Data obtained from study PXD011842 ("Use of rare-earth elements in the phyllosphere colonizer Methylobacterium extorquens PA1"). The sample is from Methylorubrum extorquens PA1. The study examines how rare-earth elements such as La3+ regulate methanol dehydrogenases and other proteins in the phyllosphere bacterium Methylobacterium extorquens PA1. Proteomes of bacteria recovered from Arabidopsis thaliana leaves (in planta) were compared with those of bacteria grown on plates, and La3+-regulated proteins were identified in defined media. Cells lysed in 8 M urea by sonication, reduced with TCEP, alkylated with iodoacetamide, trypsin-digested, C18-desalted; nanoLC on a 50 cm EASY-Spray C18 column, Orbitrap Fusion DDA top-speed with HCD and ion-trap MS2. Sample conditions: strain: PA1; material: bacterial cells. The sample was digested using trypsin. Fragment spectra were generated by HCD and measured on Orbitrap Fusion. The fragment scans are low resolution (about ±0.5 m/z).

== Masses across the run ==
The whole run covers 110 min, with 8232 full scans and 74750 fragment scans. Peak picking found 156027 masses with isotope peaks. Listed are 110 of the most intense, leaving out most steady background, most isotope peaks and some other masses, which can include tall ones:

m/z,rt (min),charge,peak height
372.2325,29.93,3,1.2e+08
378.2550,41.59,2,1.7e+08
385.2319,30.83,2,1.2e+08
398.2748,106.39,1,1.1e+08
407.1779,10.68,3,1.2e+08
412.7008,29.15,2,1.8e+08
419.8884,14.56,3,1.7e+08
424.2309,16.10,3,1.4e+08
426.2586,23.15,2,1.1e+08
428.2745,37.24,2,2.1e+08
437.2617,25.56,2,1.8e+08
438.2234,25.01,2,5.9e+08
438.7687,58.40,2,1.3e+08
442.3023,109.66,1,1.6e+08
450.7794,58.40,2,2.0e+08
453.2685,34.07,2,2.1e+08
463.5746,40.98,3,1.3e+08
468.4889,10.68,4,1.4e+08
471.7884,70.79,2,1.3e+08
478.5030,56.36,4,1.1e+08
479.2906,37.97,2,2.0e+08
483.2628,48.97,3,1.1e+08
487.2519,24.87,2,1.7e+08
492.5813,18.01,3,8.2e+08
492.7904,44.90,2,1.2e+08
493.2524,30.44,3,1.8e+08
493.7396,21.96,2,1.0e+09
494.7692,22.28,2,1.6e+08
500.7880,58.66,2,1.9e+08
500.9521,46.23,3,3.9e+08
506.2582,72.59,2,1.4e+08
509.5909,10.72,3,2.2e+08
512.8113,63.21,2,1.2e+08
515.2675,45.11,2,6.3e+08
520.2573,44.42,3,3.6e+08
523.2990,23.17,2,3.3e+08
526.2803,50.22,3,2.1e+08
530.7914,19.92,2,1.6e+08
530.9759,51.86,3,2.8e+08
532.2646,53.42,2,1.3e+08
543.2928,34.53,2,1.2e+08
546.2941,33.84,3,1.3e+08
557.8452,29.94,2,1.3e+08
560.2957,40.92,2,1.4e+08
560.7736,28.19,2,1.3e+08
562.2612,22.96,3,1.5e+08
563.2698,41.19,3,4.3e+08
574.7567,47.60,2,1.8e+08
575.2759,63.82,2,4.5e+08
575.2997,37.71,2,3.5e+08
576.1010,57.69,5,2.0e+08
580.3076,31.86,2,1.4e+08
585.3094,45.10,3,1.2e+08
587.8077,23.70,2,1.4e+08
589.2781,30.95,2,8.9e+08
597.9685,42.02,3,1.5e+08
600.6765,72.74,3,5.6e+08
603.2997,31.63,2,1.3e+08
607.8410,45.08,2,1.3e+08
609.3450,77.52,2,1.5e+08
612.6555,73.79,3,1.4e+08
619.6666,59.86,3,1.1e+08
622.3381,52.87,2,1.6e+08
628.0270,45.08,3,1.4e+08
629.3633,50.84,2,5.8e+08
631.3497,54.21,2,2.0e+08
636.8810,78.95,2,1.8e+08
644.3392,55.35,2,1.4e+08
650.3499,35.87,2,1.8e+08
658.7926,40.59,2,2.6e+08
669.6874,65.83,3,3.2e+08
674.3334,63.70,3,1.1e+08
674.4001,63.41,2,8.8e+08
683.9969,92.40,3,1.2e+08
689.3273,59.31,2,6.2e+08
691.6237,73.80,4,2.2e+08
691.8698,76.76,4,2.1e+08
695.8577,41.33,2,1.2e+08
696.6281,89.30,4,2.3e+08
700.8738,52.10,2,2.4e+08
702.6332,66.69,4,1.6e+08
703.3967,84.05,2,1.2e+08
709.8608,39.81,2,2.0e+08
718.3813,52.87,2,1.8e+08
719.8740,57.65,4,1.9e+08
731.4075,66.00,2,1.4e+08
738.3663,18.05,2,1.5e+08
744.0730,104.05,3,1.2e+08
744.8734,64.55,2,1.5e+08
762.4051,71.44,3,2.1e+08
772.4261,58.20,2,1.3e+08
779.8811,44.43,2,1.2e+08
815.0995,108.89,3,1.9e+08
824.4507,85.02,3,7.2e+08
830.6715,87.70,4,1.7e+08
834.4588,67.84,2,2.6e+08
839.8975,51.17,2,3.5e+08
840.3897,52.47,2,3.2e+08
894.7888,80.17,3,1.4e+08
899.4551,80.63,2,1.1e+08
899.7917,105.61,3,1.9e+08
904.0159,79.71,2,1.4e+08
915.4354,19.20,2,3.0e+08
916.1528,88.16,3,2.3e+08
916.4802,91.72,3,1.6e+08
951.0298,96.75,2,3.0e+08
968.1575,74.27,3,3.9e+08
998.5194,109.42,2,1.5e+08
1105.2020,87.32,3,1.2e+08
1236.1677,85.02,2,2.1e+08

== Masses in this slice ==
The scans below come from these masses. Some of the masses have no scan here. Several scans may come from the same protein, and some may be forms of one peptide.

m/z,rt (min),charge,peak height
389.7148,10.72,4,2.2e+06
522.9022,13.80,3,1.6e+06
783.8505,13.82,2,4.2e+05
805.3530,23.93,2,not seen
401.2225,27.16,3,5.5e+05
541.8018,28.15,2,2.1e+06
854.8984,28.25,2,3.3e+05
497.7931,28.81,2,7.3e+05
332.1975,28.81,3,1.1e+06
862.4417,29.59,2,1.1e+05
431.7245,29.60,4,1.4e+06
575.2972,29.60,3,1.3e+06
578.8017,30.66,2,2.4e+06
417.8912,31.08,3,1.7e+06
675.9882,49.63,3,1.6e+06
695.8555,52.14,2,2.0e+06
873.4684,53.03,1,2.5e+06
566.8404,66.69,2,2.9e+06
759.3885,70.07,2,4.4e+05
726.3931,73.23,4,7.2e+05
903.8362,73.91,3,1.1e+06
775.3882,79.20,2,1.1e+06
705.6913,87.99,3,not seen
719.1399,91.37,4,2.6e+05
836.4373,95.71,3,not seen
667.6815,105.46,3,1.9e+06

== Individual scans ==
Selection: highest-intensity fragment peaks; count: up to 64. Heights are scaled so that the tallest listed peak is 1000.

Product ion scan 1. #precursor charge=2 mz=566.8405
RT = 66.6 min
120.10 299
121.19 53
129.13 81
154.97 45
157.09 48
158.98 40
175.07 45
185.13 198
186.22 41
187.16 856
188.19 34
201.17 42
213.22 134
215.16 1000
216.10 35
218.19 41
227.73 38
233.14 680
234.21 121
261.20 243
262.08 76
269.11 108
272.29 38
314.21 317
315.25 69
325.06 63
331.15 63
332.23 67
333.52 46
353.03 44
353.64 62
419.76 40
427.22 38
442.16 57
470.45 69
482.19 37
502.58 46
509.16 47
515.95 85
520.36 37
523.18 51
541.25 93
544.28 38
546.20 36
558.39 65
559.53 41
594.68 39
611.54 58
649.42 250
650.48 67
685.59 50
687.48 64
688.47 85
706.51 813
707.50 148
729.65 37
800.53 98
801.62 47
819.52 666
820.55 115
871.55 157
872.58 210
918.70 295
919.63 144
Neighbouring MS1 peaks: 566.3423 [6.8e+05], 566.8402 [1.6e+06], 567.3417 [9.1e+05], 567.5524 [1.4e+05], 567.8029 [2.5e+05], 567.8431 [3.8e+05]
Peptide call: TLVLGPYLTR (firm, 99%)
Protein: GTPase HflX (hflX, A0A2N9AQC5, Methylorubrum extorquens)
Labelled peaks:
215.16,b2
187.16,a2
706.51,y6
819.52,y7
314.21,b3
918.70,y8
649.42,y5
707.50,y6+i
919.63,y8+i
820.55,y7+i
688.47,y6-H2O
650.48,y5+i
157.09,y1-H2O
175.07,y1

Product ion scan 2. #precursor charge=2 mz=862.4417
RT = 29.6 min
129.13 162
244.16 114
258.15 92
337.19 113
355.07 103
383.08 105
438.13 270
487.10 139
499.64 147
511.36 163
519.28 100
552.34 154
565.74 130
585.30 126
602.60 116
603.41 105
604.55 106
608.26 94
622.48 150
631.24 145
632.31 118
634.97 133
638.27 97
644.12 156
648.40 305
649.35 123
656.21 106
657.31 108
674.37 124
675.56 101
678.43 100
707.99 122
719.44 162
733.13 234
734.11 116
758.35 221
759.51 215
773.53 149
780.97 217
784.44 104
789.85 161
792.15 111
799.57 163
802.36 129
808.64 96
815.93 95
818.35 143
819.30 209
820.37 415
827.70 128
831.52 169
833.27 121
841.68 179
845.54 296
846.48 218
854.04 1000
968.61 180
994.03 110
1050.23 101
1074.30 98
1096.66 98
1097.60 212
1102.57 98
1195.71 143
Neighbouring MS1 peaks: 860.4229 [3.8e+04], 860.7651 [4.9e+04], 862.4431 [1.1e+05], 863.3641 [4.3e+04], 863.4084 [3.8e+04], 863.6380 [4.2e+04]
Peptide call: EGTLQVEHAHLAYQK (firm, 99%)
Protein: GTPase HflX (hflX, A0A2N9AQC5, Methylorubrum extorquens)
Labelled peaks:
438.13,y3
511.36,b5-H2O
129.13,y1-H2O
622.48,y5
1195.71,y10
1102.57,b10
1096.66,y9
258.15,y2-NH3

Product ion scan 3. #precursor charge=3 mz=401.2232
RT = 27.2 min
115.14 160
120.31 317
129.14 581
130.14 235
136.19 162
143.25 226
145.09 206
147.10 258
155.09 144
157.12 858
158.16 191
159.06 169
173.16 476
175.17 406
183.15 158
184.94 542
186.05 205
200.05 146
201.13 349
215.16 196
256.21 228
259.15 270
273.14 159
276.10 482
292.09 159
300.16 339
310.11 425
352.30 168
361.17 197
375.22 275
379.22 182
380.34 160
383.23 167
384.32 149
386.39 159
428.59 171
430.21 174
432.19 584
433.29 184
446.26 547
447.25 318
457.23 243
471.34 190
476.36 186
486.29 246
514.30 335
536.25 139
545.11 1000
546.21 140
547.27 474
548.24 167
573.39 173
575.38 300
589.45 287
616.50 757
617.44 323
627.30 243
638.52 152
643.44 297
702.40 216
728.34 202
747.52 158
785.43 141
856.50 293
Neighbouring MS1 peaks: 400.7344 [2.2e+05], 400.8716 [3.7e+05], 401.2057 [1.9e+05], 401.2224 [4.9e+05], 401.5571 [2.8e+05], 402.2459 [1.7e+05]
Peptide call: IERDLEAVTR (firm, 99%)
Protein: GTPase HflX (hflX, A0A2N9AQC5, Methylorubrum extorquens)
Labelled peaks:
545.11,y9²⁺
157.12,y1-H2O
446.26,y4
276.10,y2
175.17,y1
514.30,b4 or b9²⁺
575.38,y5
375.22,y3
259.15,y2-NH3
486.29,a4
627.30,b5
215.16,a2

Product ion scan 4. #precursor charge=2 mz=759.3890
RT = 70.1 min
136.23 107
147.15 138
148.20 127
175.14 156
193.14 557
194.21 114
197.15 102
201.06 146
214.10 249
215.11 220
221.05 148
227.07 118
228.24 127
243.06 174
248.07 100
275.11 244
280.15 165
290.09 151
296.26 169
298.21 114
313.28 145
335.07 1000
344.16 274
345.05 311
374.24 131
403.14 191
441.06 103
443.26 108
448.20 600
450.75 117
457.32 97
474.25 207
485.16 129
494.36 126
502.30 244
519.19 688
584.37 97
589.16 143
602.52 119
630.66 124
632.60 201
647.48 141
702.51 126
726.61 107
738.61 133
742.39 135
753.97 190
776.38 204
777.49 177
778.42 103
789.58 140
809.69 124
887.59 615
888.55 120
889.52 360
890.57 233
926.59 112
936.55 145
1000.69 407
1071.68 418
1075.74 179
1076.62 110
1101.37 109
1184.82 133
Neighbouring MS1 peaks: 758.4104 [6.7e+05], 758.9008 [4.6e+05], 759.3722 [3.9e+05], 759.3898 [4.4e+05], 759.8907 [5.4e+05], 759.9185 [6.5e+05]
Peptide call: ELAESVLEETELR (firm, 99%)
Protein: Putative response regulator receiver (TK0001_3332, A0A2N9ARD6, Methylorubrum extorquens)
Labelled peaks:
1000.69,b9
889.52,y7
502.30,a5
890.57,y7+i
776.38,y6
1075.74,y9
243.06,b2
296.26,b3-H2O
175.14,y1
647.48,y5
742.39,b7
1076.62,y9+i
443.26,b4

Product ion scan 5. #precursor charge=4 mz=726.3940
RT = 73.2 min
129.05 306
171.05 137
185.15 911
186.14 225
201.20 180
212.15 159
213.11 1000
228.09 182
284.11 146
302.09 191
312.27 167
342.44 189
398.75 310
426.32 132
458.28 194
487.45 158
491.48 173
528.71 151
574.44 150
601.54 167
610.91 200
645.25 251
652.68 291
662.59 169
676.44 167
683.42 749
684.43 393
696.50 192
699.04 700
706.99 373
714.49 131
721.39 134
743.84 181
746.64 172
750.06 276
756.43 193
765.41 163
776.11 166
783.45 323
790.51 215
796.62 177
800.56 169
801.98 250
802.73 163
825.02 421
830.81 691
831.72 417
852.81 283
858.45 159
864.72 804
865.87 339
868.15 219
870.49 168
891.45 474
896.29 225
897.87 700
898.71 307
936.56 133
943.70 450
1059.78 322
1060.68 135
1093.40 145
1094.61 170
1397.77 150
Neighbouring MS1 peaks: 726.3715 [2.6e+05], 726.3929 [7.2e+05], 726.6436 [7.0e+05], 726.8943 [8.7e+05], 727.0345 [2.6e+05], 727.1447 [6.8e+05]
Peptide call: LVVTSGVEPEHGTSLPEGAVFIPKPWR (firm, 99%)
Protein: Putative response regulator receiver (TK0001_3332, A0A2N9ARD6, Methylorubrum extorquens)
Labelled peaks:
213.11,b2
185.15,a2
864.72,y24³⁺
683.42,y5
699.04,y12²⁺
897.87,y25³⁺
830.81,y23³⁺
943.70,y7
684.43,y5+i
706.99,y19³⁺
1059.78,y19²⁺
398.75,y6²⁺
750.06,y20³⁺
801.98,y22³⁺
458.28,y3
342.44,y5²⁺
796.62,y6
746.64,y13-H2O²⁺
312.27,b3
802.73,b16²⁺
284.11,a3

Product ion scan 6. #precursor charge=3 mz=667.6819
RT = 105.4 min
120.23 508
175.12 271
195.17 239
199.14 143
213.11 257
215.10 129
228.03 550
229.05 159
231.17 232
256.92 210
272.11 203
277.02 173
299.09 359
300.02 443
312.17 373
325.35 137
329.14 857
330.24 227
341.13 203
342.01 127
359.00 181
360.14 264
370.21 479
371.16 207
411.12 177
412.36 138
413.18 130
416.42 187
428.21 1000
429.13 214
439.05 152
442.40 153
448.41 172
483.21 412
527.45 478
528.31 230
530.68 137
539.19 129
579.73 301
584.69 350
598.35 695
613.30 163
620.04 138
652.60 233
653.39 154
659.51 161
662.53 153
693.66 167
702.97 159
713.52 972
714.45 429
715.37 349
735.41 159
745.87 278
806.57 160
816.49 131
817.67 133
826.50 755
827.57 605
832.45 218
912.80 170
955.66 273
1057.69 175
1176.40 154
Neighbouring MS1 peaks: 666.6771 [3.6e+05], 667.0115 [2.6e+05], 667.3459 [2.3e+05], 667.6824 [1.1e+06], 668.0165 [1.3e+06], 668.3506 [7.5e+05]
Peptide call: LNAALDAFETELDAVVGPR (firm, 99%)
Protein: Uncharacterized protein (BK022_11205, A0A1S1P7I8, Methylorubrum extorquens)
Labelled peaks:
428.21,y4
713.52,y7
329.14,y3
826.50,y8
598.35,y6 or b6
228.03,b2
120.23,F immonium
370.21,b4
527.45,y5
300.02,y6²⁺ or b6²⁺
714.45,y7+i
483.21,b5
299.09,b3
955.66,y9
175.12,y1
429.13,y4+i
272.11,y2
816.49,b8 or y15²⁺

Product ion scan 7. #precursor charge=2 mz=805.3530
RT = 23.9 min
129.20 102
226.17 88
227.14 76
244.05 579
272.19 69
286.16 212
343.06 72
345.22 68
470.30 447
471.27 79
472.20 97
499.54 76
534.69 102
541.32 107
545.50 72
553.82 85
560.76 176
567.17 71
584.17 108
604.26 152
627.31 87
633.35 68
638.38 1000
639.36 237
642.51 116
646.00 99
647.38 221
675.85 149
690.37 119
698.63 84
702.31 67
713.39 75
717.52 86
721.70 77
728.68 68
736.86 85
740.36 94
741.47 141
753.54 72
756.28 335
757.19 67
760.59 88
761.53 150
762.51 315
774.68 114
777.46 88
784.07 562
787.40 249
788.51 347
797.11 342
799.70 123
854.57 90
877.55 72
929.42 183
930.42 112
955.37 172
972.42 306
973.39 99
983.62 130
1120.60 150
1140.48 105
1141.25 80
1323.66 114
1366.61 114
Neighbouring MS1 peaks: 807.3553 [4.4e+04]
Peptide call: [+43.0058]-SETEHETDPAPEPK (fair, 80%)
Protein: Uncharacterized protein (TK0001_1677, A0A2N9ALQ7, Methylorubrum extorquens), if the peptide is right
Labelled peaks:
638.38,y6
244.05,y2
470.30,y4
756.28,b6
972.42,b8
639.36,y6+i
560.76,y10²⁺
1120.60,y10
675.85,y12²⁺
983.62,y9
1366.61,b12
541.32,y5
1140.48,b10
129.20,y1-H2O
973.39,b8+i
472.20,b4-H2O
740.36,y13²⁺
854.57,y8
226.17,y2-H2O
627.31,b5
471.27,y4+i
753.54,y7
343.06,b3-H2O
757.19,b6+i

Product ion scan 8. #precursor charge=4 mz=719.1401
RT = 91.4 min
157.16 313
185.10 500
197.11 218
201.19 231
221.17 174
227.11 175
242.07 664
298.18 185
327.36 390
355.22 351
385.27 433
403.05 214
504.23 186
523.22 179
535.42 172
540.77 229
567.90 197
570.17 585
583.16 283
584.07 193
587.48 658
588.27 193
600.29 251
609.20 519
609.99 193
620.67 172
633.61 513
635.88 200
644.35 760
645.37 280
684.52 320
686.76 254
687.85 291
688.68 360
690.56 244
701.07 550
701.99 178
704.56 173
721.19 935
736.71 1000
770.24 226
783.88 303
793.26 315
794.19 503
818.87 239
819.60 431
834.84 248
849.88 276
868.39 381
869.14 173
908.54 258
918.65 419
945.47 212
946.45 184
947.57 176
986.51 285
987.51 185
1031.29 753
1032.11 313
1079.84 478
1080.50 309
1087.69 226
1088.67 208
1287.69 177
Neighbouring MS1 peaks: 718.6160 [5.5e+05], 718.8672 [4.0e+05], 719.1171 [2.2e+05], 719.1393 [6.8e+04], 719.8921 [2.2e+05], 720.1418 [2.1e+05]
Peptide call: LAGILTFPPEVVAALDEHC[+57.0215]AVERLPR (good, 90%)
Protein: Uncharacterized protein (TK0001_1677, A0A2N9ALQ7, Methylorubrum extorquens)
Labelled peaks:
1031.29,y18²⁺
242.07,b3
185.10,b2
1079.84,y19²⁺
385.27,y3
868.39,y15²⁺ or b24³⁺
355.22,b4
157.16,a2 or y1-H2O
783.88,y13²⁺
687.85,y18³⁺
690.56,b14²⁺
818.87,y14²⁺
869.14,b17²⁺

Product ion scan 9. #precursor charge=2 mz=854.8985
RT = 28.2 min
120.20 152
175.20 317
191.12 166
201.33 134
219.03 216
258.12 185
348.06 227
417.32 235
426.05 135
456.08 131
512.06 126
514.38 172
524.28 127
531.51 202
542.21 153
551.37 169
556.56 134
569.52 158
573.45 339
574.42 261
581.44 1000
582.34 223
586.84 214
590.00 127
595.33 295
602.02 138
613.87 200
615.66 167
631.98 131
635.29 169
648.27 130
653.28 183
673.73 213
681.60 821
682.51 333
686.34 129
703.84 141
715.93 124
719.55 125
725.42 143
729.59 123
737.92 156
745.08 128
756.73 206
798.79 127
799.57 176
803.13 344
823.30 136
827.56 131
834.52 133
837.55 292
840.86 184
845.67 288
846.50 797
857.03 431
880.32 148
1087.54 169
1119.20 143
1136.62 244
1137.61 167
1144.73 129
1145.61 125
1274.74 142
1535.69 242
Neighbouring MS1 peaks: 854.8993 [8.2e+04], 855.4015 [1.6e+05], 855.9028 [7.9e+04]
Peptide call: AFEAEGGGSSGADRLER (firm, 99%)
Protein: Uncharacterized protein (BK022_11205, A0A1S1P7I8, Methylorubrum extorquens)
Labelled peaks:
581.44,y12²⁺
681.60,y14²⁺
573.45,y4
175.20,y1
1136.62,b13
417.32,y3
348.06,b3
219.03,b2
1087.54,y11-NH3
1137.61,b13+i
191.12,a2
120.20,F immonium
1274.74,b14-H2O
524.28,y10²⁺
719.55,b8

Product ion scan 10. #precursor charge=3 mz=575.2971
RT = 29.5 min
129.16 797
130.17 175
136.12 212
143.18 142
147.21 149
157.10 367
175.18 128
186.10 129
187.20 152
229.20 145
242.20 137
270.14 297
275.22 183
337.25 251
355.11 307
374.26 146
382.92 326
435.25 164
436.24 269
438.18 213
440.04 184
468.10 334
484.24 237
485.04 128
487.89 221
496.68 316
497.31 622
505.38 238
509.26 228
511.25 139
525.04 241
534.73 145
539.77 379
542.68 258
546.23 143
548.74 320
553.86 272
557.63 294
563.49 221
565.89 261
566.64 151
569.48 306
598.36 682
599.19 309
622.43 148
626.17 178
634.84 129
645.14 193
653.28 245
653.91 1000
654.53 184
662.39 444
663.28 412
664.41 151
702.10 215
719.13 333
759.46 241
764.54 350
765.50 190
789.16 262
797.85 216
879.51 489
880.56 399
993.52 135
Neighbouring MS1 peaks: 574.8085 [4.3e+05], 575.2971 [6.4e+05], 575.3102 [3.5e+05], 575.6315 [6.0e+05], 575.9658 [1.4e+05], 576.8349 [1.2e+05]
Peptide call: EGTLQVEHAHLAYQK (firm, 99%)
Protein: GTPase HflX (hflX, A0A2N9AQC5, Methylorubrum extorquens)
Labelled peaks:
129.16,y1-H2O
598.36,y10²⁺
662.39,y11²⁺
719.13,y12²⁺
548.74,y9²⁺
569.48,precursor-H2O³⁺
270.14,b3-H2O
759.46,y6
484.24,y8²⁺ or b13³⁺
509.26,y4
797.85,y14²⁺
438.18,y3
136.12,Y immonium
275.22,y2
187.20,b2
147.21,y1
622.43,y5
511.25,b5-H2O
634.84,b12-H2O²⁺

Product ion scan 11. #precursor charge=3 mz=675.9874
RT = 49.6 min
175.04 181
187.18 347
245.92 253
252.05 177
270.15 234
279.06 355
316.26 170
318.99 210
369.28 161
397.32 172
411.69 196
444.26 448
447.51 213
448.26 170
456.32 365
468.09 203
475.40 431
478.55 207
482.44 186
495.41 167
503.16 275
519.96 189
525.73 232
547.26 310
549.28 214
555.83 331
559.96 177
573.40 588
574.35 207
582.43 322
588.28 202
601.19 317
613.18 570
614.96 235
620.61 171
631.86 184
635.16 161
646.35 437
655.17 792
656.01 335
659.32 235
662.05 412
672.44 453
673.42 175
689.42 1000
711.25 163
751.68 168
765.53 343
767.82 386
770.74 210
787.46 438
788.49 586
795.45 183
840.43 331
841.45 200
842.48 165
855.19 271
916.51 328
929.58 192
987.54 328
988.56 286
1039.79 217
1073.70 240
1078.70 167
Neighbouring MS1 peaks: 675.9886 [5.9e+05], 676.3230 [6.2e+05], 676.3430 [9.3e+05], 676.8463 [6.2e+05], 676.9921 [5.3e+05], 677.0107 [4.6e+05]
Peptide call: DVSHGDTQAQAEDVEGVLR (firm, 99%)
Protein: GTPase HflX (hflX, A0A2N9AQC5, Methylorubrum extorquens)
Labelled peaks:
573.40,y5
672.44,y6
444.26,y4
787.46,y7
456.32,b9²⁺
187.18,a2
840.43,b8
555.83,b11²⁺
916.51,y8
987.54,y9
574.35,y5+i
841.45,b8+i
175.04,y1
673.42,y6+i
620.61,b12²⁺
369.28,y3-H2O

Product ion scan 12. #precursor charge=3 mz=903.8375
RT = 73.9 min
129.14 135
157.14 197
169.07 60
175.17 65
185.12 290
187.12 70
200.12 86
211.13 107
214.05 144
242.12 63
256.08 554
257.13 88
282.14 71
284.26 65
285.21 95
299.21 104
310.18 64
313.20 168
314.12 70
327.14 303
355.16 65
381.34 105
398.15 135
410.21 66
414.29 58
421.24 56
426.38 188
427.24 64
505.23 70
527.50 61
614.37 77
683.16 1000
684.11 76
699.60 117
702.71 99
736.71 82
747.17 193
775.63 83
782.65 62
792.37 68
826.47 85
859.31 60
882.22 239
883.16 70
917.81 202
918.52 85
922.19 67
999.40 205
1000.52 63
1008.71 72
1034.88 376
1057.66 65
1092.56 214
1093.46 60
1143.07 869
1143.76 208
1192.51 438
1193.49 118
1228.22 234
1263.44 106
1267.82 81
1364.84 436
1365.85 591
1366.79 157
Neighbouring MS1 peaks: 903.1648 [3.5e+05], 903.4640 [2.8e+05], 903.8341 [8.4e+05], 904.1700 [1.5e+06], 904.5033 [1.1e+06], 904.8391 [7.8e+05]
Peptide call: LAAAVTDAYAAQAKPPLTQELIAQVR (firm, 99%)
Protein: Uncharacterized protein (BK022_11205, A0A1S1P7I8, Methylorubrum extorquens)
Labelled peaks:
683.16,y12²⁺
1143.07,y21²⁺
256.08,b3
1192.51,y22²⁺
1364.84,y12
1034.88,y19²⁺
327.14,b4
185.12,b2
882.22,y16²⁺
1092.56,y20²⁺
999.40,y18²⁺
917.81,y17²⁺
157.14,a2 or y1-H2O
747.17,y13²⁺
426.38,b5
699.60,y6
1263.44,y24²⁺
299.21,a4
1267.82,y11
614.37,a7
175.17,y1
1057.66,y9
427.24,b5+i
782.65,y14²⁺
527.50,b6

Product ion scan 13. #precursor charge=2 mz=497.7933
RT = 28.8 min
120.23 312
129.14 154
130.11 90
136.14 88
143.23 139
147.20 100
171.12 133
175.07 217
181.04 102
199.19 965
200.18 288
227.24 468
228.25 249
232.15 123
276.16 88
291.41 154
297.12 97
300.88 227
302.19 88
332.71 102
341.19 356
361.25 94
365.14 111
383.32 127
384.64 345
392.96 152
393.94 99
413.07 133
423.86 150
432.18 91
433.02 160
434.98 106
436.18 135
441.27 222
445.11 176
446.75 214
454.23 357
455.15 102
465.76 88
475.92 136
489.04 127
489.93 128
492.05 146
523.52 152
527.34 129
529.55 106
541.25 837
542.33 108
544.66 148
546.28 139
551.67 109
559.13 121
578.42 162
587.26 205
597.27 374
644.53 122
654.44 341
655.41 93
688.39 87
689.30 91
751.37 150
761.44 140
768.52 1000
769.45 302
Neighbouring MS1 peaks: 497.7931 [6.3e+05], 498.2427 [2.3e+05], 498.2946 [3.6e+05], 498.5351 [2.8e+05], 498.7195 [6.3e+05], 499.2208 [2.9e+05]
Peptide call: LLNLSAAHR (firm, 99%)
Protein: GTPase HflX (hflX, A0A2N9AQC5, Methylorubrum extorquens)
Labelled peaks:
768.52,y7
199.19,a2
541.25,y5
227.24,b2
454.23,y4
341.19,b3
384.64,y7²⁺
654.44,y6
769.45,y7+i
175.07,y1
436.18,b4-H2O or y4-H2O
383.32,y3
489.04,precursor-H2O²⁺
365.14,y3-H2O
542.33,y5+i
455.15,y4+i
655.41,y6+i

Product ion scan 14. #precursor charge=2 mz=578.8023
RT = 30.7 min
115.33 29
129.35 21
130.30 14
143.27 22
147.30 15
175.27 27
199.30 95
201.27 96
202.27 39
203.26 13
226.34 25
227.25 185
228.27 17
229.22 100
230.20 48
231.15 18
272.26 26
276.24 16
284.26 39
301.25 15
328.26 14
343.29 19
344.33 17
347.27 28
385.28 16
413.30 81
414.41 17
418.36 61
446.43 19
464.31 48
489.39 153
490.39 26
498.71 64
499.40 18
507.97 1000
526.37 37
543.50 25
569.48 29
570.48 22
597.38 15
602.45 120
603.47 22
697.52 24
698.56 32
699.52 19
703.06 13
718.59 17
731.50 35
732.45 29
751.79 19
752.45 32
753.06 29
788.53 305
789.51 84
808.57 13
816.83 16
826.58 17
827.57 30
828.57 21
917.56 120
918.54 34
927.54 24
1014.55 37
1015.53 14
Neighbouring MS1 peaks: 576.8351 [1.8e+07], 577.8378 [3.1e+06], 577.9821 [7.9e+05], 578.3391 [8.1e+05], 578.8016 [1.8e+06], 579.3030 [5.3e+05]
Peptide call: AAPEGEIAAATR (firm, 99%)
Protein: GTPase HflX (hflX, A0A2N9AQC5, Methylorubrum extorquens)
Labelled peaks:
507.97,y10²⁺
788.53,y8
489.39,y5
917.56,y9
602.45,y6
789.51,y8+i
418.36,y4
1014.55,y10
731.50,y7
918.54,y9+i
347.27,y3
175.27,y1
490.39,y5+i
543.50,y11²⁺
143.27,b2
603.47,y6+i
276.24,y2
1015.53,y10+i

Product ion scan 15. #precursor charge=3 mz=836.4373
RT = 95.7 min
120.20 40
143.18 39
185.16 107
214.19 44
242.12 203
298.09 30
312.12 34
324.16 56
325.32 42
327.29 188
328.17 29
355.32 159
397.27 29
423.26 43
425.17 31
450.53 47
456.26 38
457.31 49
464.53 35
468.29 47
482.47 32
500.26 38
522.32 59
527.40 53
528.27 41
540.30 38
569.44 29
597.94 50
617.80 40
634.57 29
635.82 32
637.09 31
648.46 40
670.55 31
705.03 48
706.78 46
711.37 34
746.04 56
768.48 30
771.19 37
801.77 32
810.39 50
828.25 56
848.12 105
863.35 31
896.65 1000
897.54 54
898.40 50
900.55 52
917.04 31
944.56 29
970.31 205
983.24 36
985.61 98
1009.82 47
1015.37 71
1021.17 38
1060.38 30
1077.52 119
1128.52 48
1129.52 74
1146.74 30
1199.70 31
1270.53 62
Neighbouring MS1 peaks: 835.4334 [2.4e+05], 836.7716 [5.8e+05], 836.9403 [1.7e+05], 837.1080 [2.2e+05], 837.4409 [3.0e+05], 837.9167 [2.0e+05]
Against scan 8, the neutral mass is about 366.24 Da lighter. Recurring here: scan 8's b2, b3 and b4. Shifted by that mass, divided by the ion's charge: that scan's y14²⁺ to 635.82 (y11²⁺ here), y18²⁺ to 848.12 (y15²⁺ here), y19²⁺ to 896.65 (y16²⁺ here).
Peptide call: LAGILTFPPEVVAALDEHC[+57.0215]AVER (firm, 99%)
Protein: Uncharacterized protein (TK0001_1677, A0A2N9ALQ7, Methylorubrum extorquens)
Labelled peaks:
896.65,y16²⁺
970.31,y17²⁺
242.12,b3
327.29,a4
355.32,b4
1077.52,y19²⁺
185.16,b2
848.12,y15²⁺
1015.37,y8
1270.53,y11
900.55,y7
1128.52,y9
468.29,b5
214.19,a3
120.20,F immonium
635.82,y11²⁺
1199.70,y10
569.44,b6

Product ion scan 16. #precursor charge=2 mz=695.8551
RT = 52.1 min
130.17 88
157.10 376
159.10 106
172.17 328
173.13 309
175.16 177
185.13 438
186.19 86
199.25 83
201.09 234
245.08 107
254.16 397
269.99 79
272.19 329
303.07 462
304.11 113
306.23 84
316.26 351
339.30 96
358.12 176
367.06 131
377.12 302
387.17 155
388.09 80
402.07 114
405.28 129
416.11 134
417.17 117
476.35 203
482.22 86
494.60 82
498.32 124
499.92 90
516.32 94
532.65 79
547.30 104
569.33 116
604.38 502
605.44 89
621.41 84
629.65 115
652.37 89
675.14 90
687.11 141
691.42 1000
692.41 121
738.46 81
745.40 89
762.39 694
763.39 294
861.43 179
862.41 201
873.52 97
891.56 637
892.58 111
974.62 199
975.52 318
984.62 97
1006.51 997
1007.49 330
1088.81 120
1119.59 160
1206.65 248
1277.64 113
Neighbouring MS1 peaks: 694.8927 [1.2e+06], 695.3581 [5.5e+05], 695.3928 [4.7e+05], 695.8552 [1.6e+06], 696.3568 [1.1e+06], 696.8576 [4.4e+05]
Peptide call: IASLDEASGAVAMR (firm, 99%)
Protein: Uncharacterized protein (BK022_11205, A0A1S1P7I8, Methylorubrum extorquens)
Labelled peaks:
691.42,y7
1006.51,y10
762.39,y8
891.56,y9
604.38,y6
185.13,b2
254.16,b3-H2O
157.10,a2 or y1-H2O
1007.49,y10+i
272.19,b3
377.12,y3
763.39,y8+i
1206.65,y12
476.35,y4
175.16,y1
1119.59,y11
687.11,precursor-H2O²⁺
692.41,y7+i
1277.64,y13
892.58,y9+i
547.30,y5
605.44,y6+i
745.40,y8-NH3
482.22,b5-H2O
306.23,y2

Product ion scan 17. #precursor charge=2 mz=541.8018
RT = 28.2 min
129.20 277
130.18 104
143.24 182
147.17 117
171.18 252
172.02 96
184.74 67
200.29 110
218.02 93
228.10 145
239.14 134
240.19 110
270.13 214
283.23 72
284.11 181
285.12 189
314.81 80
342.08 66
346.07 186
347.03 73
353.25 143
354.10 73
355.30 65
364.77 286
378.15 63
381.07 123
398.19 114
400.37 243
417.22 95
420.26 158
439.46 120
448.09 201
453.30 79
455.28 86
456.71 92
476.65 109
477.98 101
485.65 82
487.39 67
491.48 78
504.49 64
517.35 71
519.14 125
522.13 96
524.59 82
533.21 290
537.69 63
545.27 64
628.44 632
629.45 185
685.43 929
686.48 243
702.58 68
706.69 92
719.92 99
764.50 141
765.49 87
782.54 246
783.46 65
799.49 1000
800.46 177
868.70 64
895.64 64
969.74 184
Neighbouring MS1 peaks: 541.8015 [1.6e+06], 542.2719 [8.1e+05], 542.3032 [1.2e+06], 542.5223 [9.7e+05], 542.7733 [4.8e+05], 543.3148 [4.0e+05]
Peptide call: LGINGPNAGAAK (firm, 99%)
Protein: Zinc metalloprotease (rseP, A0A1P8QV53, Methylorubrum extorquens)
Labelled peaks:
799.49,y9
685.43,y8
628.44,y7
129.20,y1-H2O
171.18,b2
686.48,y8+i
400.37,y9²⁺ or y5-NH3
629.45,y7+i
143.24,a2
800.46,y9+i
147.17,y1
398.19,b4
417.22,y5
455.28,b5
314.81,y7²⁺
895.64,y10-NH3

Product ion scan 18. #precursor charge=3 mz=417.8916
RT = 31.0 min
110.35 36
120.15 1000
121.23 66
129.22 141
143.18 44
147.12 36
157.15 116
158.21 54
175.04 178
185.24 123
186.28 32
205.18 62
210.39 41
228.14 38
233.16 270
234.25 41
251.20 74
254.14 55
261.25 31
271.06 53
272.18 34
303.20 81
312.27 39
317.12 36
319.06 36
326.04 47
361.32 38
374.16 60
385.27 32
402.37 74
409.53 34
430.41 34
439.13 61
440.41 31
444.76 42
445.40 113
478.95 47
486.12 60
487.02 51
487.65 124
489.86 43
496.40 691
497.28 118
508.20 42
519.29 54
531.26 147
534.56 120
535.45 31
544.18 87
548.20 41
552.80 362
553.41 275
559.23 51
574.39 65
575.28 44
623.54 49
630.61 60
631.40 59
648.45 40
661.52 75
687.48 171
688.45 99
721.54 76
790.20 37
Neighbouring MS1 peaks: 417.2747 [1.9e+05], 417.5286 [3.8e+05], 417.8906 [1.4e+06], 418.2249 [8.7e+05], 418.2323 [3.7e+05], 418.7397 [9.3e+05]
Peptide call: FLNRFEAAQR (firm, 99%)
Protein: GTPase HflX (hflX, A0A2N9AQC5, Methylorubrum extorquens)
Labelled peaks:
120.15,F immonium
496.40,y8²⁺
552.80,y9²⁺
233.16,a2
175.04,y1
531.26,b4
487.65,y8-H2O²⁺ or y8-NH3²⁺
157.15,y1-H2O
445.40,y4
303.20,y2
721.54,y6
574.39,y5
374.16,y3
361.32,y6²⁺
261.25,b2

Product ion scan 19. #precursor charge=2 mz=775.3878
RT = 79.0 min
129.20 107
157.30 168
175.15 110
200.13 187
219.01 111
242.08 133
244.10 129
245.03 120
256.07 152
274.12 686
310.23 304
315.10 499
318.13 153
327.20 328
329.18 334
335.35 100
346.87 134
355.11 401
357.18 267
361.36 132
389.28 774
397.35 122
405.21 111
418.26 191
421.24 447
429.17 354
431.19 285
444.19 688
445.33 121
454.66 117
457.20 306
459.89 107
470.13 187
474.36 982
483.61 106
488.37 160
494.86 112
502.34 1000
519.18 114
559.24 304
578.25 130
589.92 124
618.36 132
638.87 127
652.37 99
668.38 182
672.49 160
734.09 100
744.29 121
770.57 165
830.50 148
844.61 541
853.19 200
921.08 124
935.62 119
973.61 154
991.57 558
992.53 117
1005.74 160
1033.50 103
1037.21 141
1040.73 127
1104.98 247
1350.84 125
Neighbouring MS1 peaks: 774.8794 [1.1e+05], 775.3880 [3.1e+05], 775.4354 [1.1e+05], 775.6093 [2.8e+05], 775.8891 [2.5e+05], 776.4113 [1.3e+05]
Peptide call: AQDMLFATLDPTAR (firm, 99%)
Protein: GTPase HflX (hflX, A0A2N9AQC5, Methylorubrum extorquens)
Labelled peaks:
444.19,y4
991.57,y9
844.61,y8
315.10,b3
429.17,b4-NH3
559.24,y5 or b5
418.26,a4
200.13,b2
672.49,y6
973.61,b9-H2O or y9-H2O
618.36,y11²⁺
1350.84,y12
445.33,y4+i
992.53,y9+i
175.15,y1

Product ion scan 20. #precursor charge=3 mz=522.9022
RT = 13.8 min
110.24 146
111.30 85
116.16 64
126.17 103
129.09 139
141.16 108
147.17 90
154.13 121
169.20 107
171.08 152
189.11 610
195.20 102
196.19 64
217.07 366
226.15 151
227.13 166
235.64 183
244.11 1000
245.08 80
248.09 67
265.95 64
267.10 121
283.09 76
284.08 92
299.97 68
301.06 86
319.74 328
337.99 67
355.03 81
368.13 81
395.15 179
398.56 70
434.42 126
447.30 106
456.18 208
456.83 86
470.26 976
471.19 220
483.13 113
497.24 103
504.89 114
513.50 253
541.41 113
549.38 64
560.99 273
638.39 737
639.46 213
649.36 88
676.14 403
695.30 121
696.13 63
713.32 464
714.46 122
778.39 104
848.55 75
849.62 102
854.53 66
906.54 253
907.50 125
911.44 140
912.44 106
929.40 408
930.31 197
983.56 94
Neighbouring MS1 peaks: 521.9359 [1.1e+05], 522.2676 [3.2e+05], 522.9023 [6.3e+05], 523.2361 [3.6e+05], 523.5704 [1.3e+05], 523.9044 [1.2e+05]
Peptide call: SETEHETDPAPEPK (firm, 99%)
Protein: Uncharacterized protein (TK0001_1677, A0A2N9ALQ7, Methylorubrum extorquens)
Labelled peaks:
244.11,y2
470.26,y4
638.39,y6
189.11,a2
713.32,b6
929.40,b8
676.14,y12²⁺
217.07,b2
319.74,y6²⁺
560.99,y10²⁺
471.19,y4+i
639.46,y6+i
456.18,b8-H2O²⁺
930.31,b8+i
235.64,y4²⁺
227.13,y2-NH3
226.15,y2-H2O
129.09,y1-H2O
714.46,b6+i
695.30,b6-H2O
504.89,b9-H2O²⁺
541.41,y5
447.30,b4
983.56,y9
147.17,y1
854.53,y8
549.38,b10²⁺
696.13,b6-H2O+i

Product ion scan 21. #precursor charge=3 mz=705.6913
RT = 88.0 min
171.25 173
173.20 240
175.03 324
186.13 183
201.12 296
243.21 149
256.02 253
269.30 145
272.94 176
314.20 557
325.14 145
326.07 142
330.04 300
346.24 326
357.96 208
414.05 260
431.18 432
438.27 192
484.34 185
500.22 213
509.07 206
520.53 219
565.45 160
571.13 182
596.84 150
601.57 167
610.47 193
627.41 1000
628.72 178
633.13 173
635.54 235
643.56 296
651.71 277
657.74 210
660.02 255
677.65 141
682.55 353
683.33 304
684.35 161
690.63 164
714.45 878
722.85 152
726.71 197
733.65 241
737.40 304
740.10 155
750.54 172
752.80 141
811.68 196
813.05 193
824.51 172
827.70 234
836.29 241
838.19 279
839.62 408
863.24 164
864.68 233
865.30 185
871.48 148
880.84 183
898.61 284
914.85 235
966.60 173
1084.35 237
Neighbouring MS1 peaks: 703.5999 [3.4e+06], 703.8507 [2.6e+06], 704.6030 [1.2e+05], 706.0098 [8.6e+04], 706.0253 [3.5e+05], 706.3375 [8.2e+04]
Peptide call: AEEIGLVVMDC[+57.0215]ALSPVQQR (firm, 99%)
Protein: GTPase HflX (hflX, A0A2N9AQC5, Methylorubrum extorquens)
Labelled peaks:
627.41,y5
714.45,y6
314.20,y5²⁺
431.18,y3
175.03,y1
330.04,b3
201.12,b2
898.61,y8
173.20,a2
827.70,y7
500.22,b5
357.96,y6²⁺
811.68,b8

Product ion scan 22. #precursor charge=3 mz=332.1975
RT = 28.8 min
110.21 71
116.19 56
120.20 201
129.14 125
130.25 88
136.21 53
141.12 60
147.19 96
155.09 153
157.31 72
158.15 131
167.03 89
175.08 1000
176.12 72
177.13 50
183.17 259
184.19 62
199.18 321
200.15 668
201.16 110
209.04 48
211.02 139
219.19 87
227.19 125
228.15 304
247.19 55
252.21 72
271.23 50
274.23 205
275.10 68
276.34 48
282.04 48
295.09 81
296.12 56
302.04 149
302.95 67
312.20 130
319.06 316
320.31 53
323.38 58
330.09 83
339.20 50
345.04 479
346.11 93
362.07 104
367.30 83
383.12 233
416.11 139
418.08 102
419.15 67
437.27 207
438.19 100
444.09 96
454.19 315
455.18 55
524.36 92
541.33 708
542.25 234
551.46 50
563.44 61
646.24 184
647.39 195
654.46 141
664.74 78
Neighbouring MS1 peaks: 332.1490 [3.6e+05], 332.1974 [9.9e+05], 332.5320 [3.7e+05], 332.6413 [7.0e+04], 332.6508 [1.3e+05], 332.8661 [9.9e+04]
Same neutral mass as scan 13, in a different charge state and at about the same time. The peaks in common include that scan's b2, y1, y3, y4 and y6.
Peptide call: LLNLSAAHR (firm, 99%)
Protein: GTPase HflX (hflX, A0A2N9AQC5, Methylorubrum extorquens)
Labelled peaks:
175.08,y1
541.33,y5 or b5
199.18,a2
454.19,y4
383.12,y3
437.27,y4-NH3 or b4-NH3
654.46,y6
312.20,y2
227.19,b2
110.21,H immonium
455.18,y4+i

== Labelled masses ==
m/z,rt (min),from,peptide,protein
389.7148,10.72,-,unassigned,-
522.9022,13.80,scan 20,SETEHETDPAPEPK,Uncharacterized protein (A0A2N9ALQ7)
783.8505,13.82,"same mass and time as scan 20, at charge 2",SETEHETDPAPEPK,Uncharacterized protein (A0A2N9ALQ7)
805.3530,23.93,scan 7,[+43.0058]-SETEHETDPAPEPK (uncertain),"Uncharacterized protein (A0A2N9ALQ7), if the peptide is right"
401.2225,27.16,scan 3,IERDLEAVTR,hflX
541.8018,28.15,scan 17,LGINGPNAGAAK,rseP
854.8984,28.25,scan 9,AFEAEGGGSSGADRLER,Uncharacterized protein (A0A1S1P7I8)
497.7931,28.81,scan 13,LLNLSAAHR,hflX
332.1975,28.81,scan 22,LLNLSAAHR,hflX
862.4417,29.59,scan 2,EGTLQVEHAHLAYQK,hflX
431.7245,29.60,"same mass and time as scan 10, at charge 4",EGTLQVEHAHLAYQK,hflX
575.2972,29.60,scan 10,EGTLQVEHAHLAYQK,hflX
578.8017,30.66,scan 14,AAPEGEIAAATR,hflX
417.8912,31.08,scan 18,FLNRFEAAQR,hflX
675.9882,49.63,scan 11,DVSHGDTQAQAEDVEGVLR,hflX
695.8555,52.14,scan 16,IASLDEASGAVAMR,Uncharacterized protein (A0A1S1P7I8)
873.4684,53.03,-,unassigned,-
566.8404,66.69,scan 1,TLVLGPYLTR,hflX
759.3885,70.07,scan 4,ELAESVLEETELR,Putative response regulator receiver (A0A2N9ARD6)
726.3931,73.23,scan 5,LVVTSGVEPEHGTSLPEGAVFIPKPWR,Putative response regulator receiver (A0A2N9ARD6)
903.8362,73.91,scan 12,LAAAVTDAYAAQAKPPLTQELIAQVR,Uncharacterized protein (A0A1S1P7I8)
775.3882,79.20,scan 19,AQDMLFATLDPTAR,hflX
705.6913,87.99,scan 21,AEEIGLVVMDC[+57.0215]ALSPVQQR,hflX
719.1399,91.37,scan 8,LAGILTFPPEVVAALDEHC[+57.0215]AVERLPR,Uncharacterized protein (A0A2N9ALQ7)
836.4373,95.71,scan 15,LAGILTFPPEVVAALDEHC[+57.0215]AVER,Uncharacterized protein (A0A2N9ALQ7)
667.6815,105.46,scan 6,LNAALDAFETELDAVVGPR,Uncharacterized protein (A0A1S1P7I8)

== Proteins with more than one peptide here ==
- Scans 1, 2, 3, 10, 11, 13, 14, 18, 19, 21 and 22: 9 peptides of GTPase HflX (hflX, A0A2N9AQC5, Methylorubrum extorquens). These scans cover residues 16-37, 102-120, 149-163, 205-214, 255-268, 316-334, 363-371 and 452-461 of its 471 residues.
- Scans 4 and 5: 2 peptides of Putative response regulator receiver (TK0001_3332, A0A2N9ARD6, Methylorubrum extorquens). These scans cover residues 84-96 and 148-174 of its 194 residues.
- Scans 6, 9, 12 and 16: 4 peptides of Uncharacterized protein (BK022_11205, A0A1S1P7I8, Methylorubrum extorquens). These scans cover residues 8-33 and 39-88 of its 103 residues.
- Scans 8, 15 and 20: 3 peptides of Uncharacterized protein (TK0001_1677, A0A2N9ALQ7, Methylorubrum extorquens). These scans cover residues 5-44 of its 81 residues. Scan 7 may belong here too.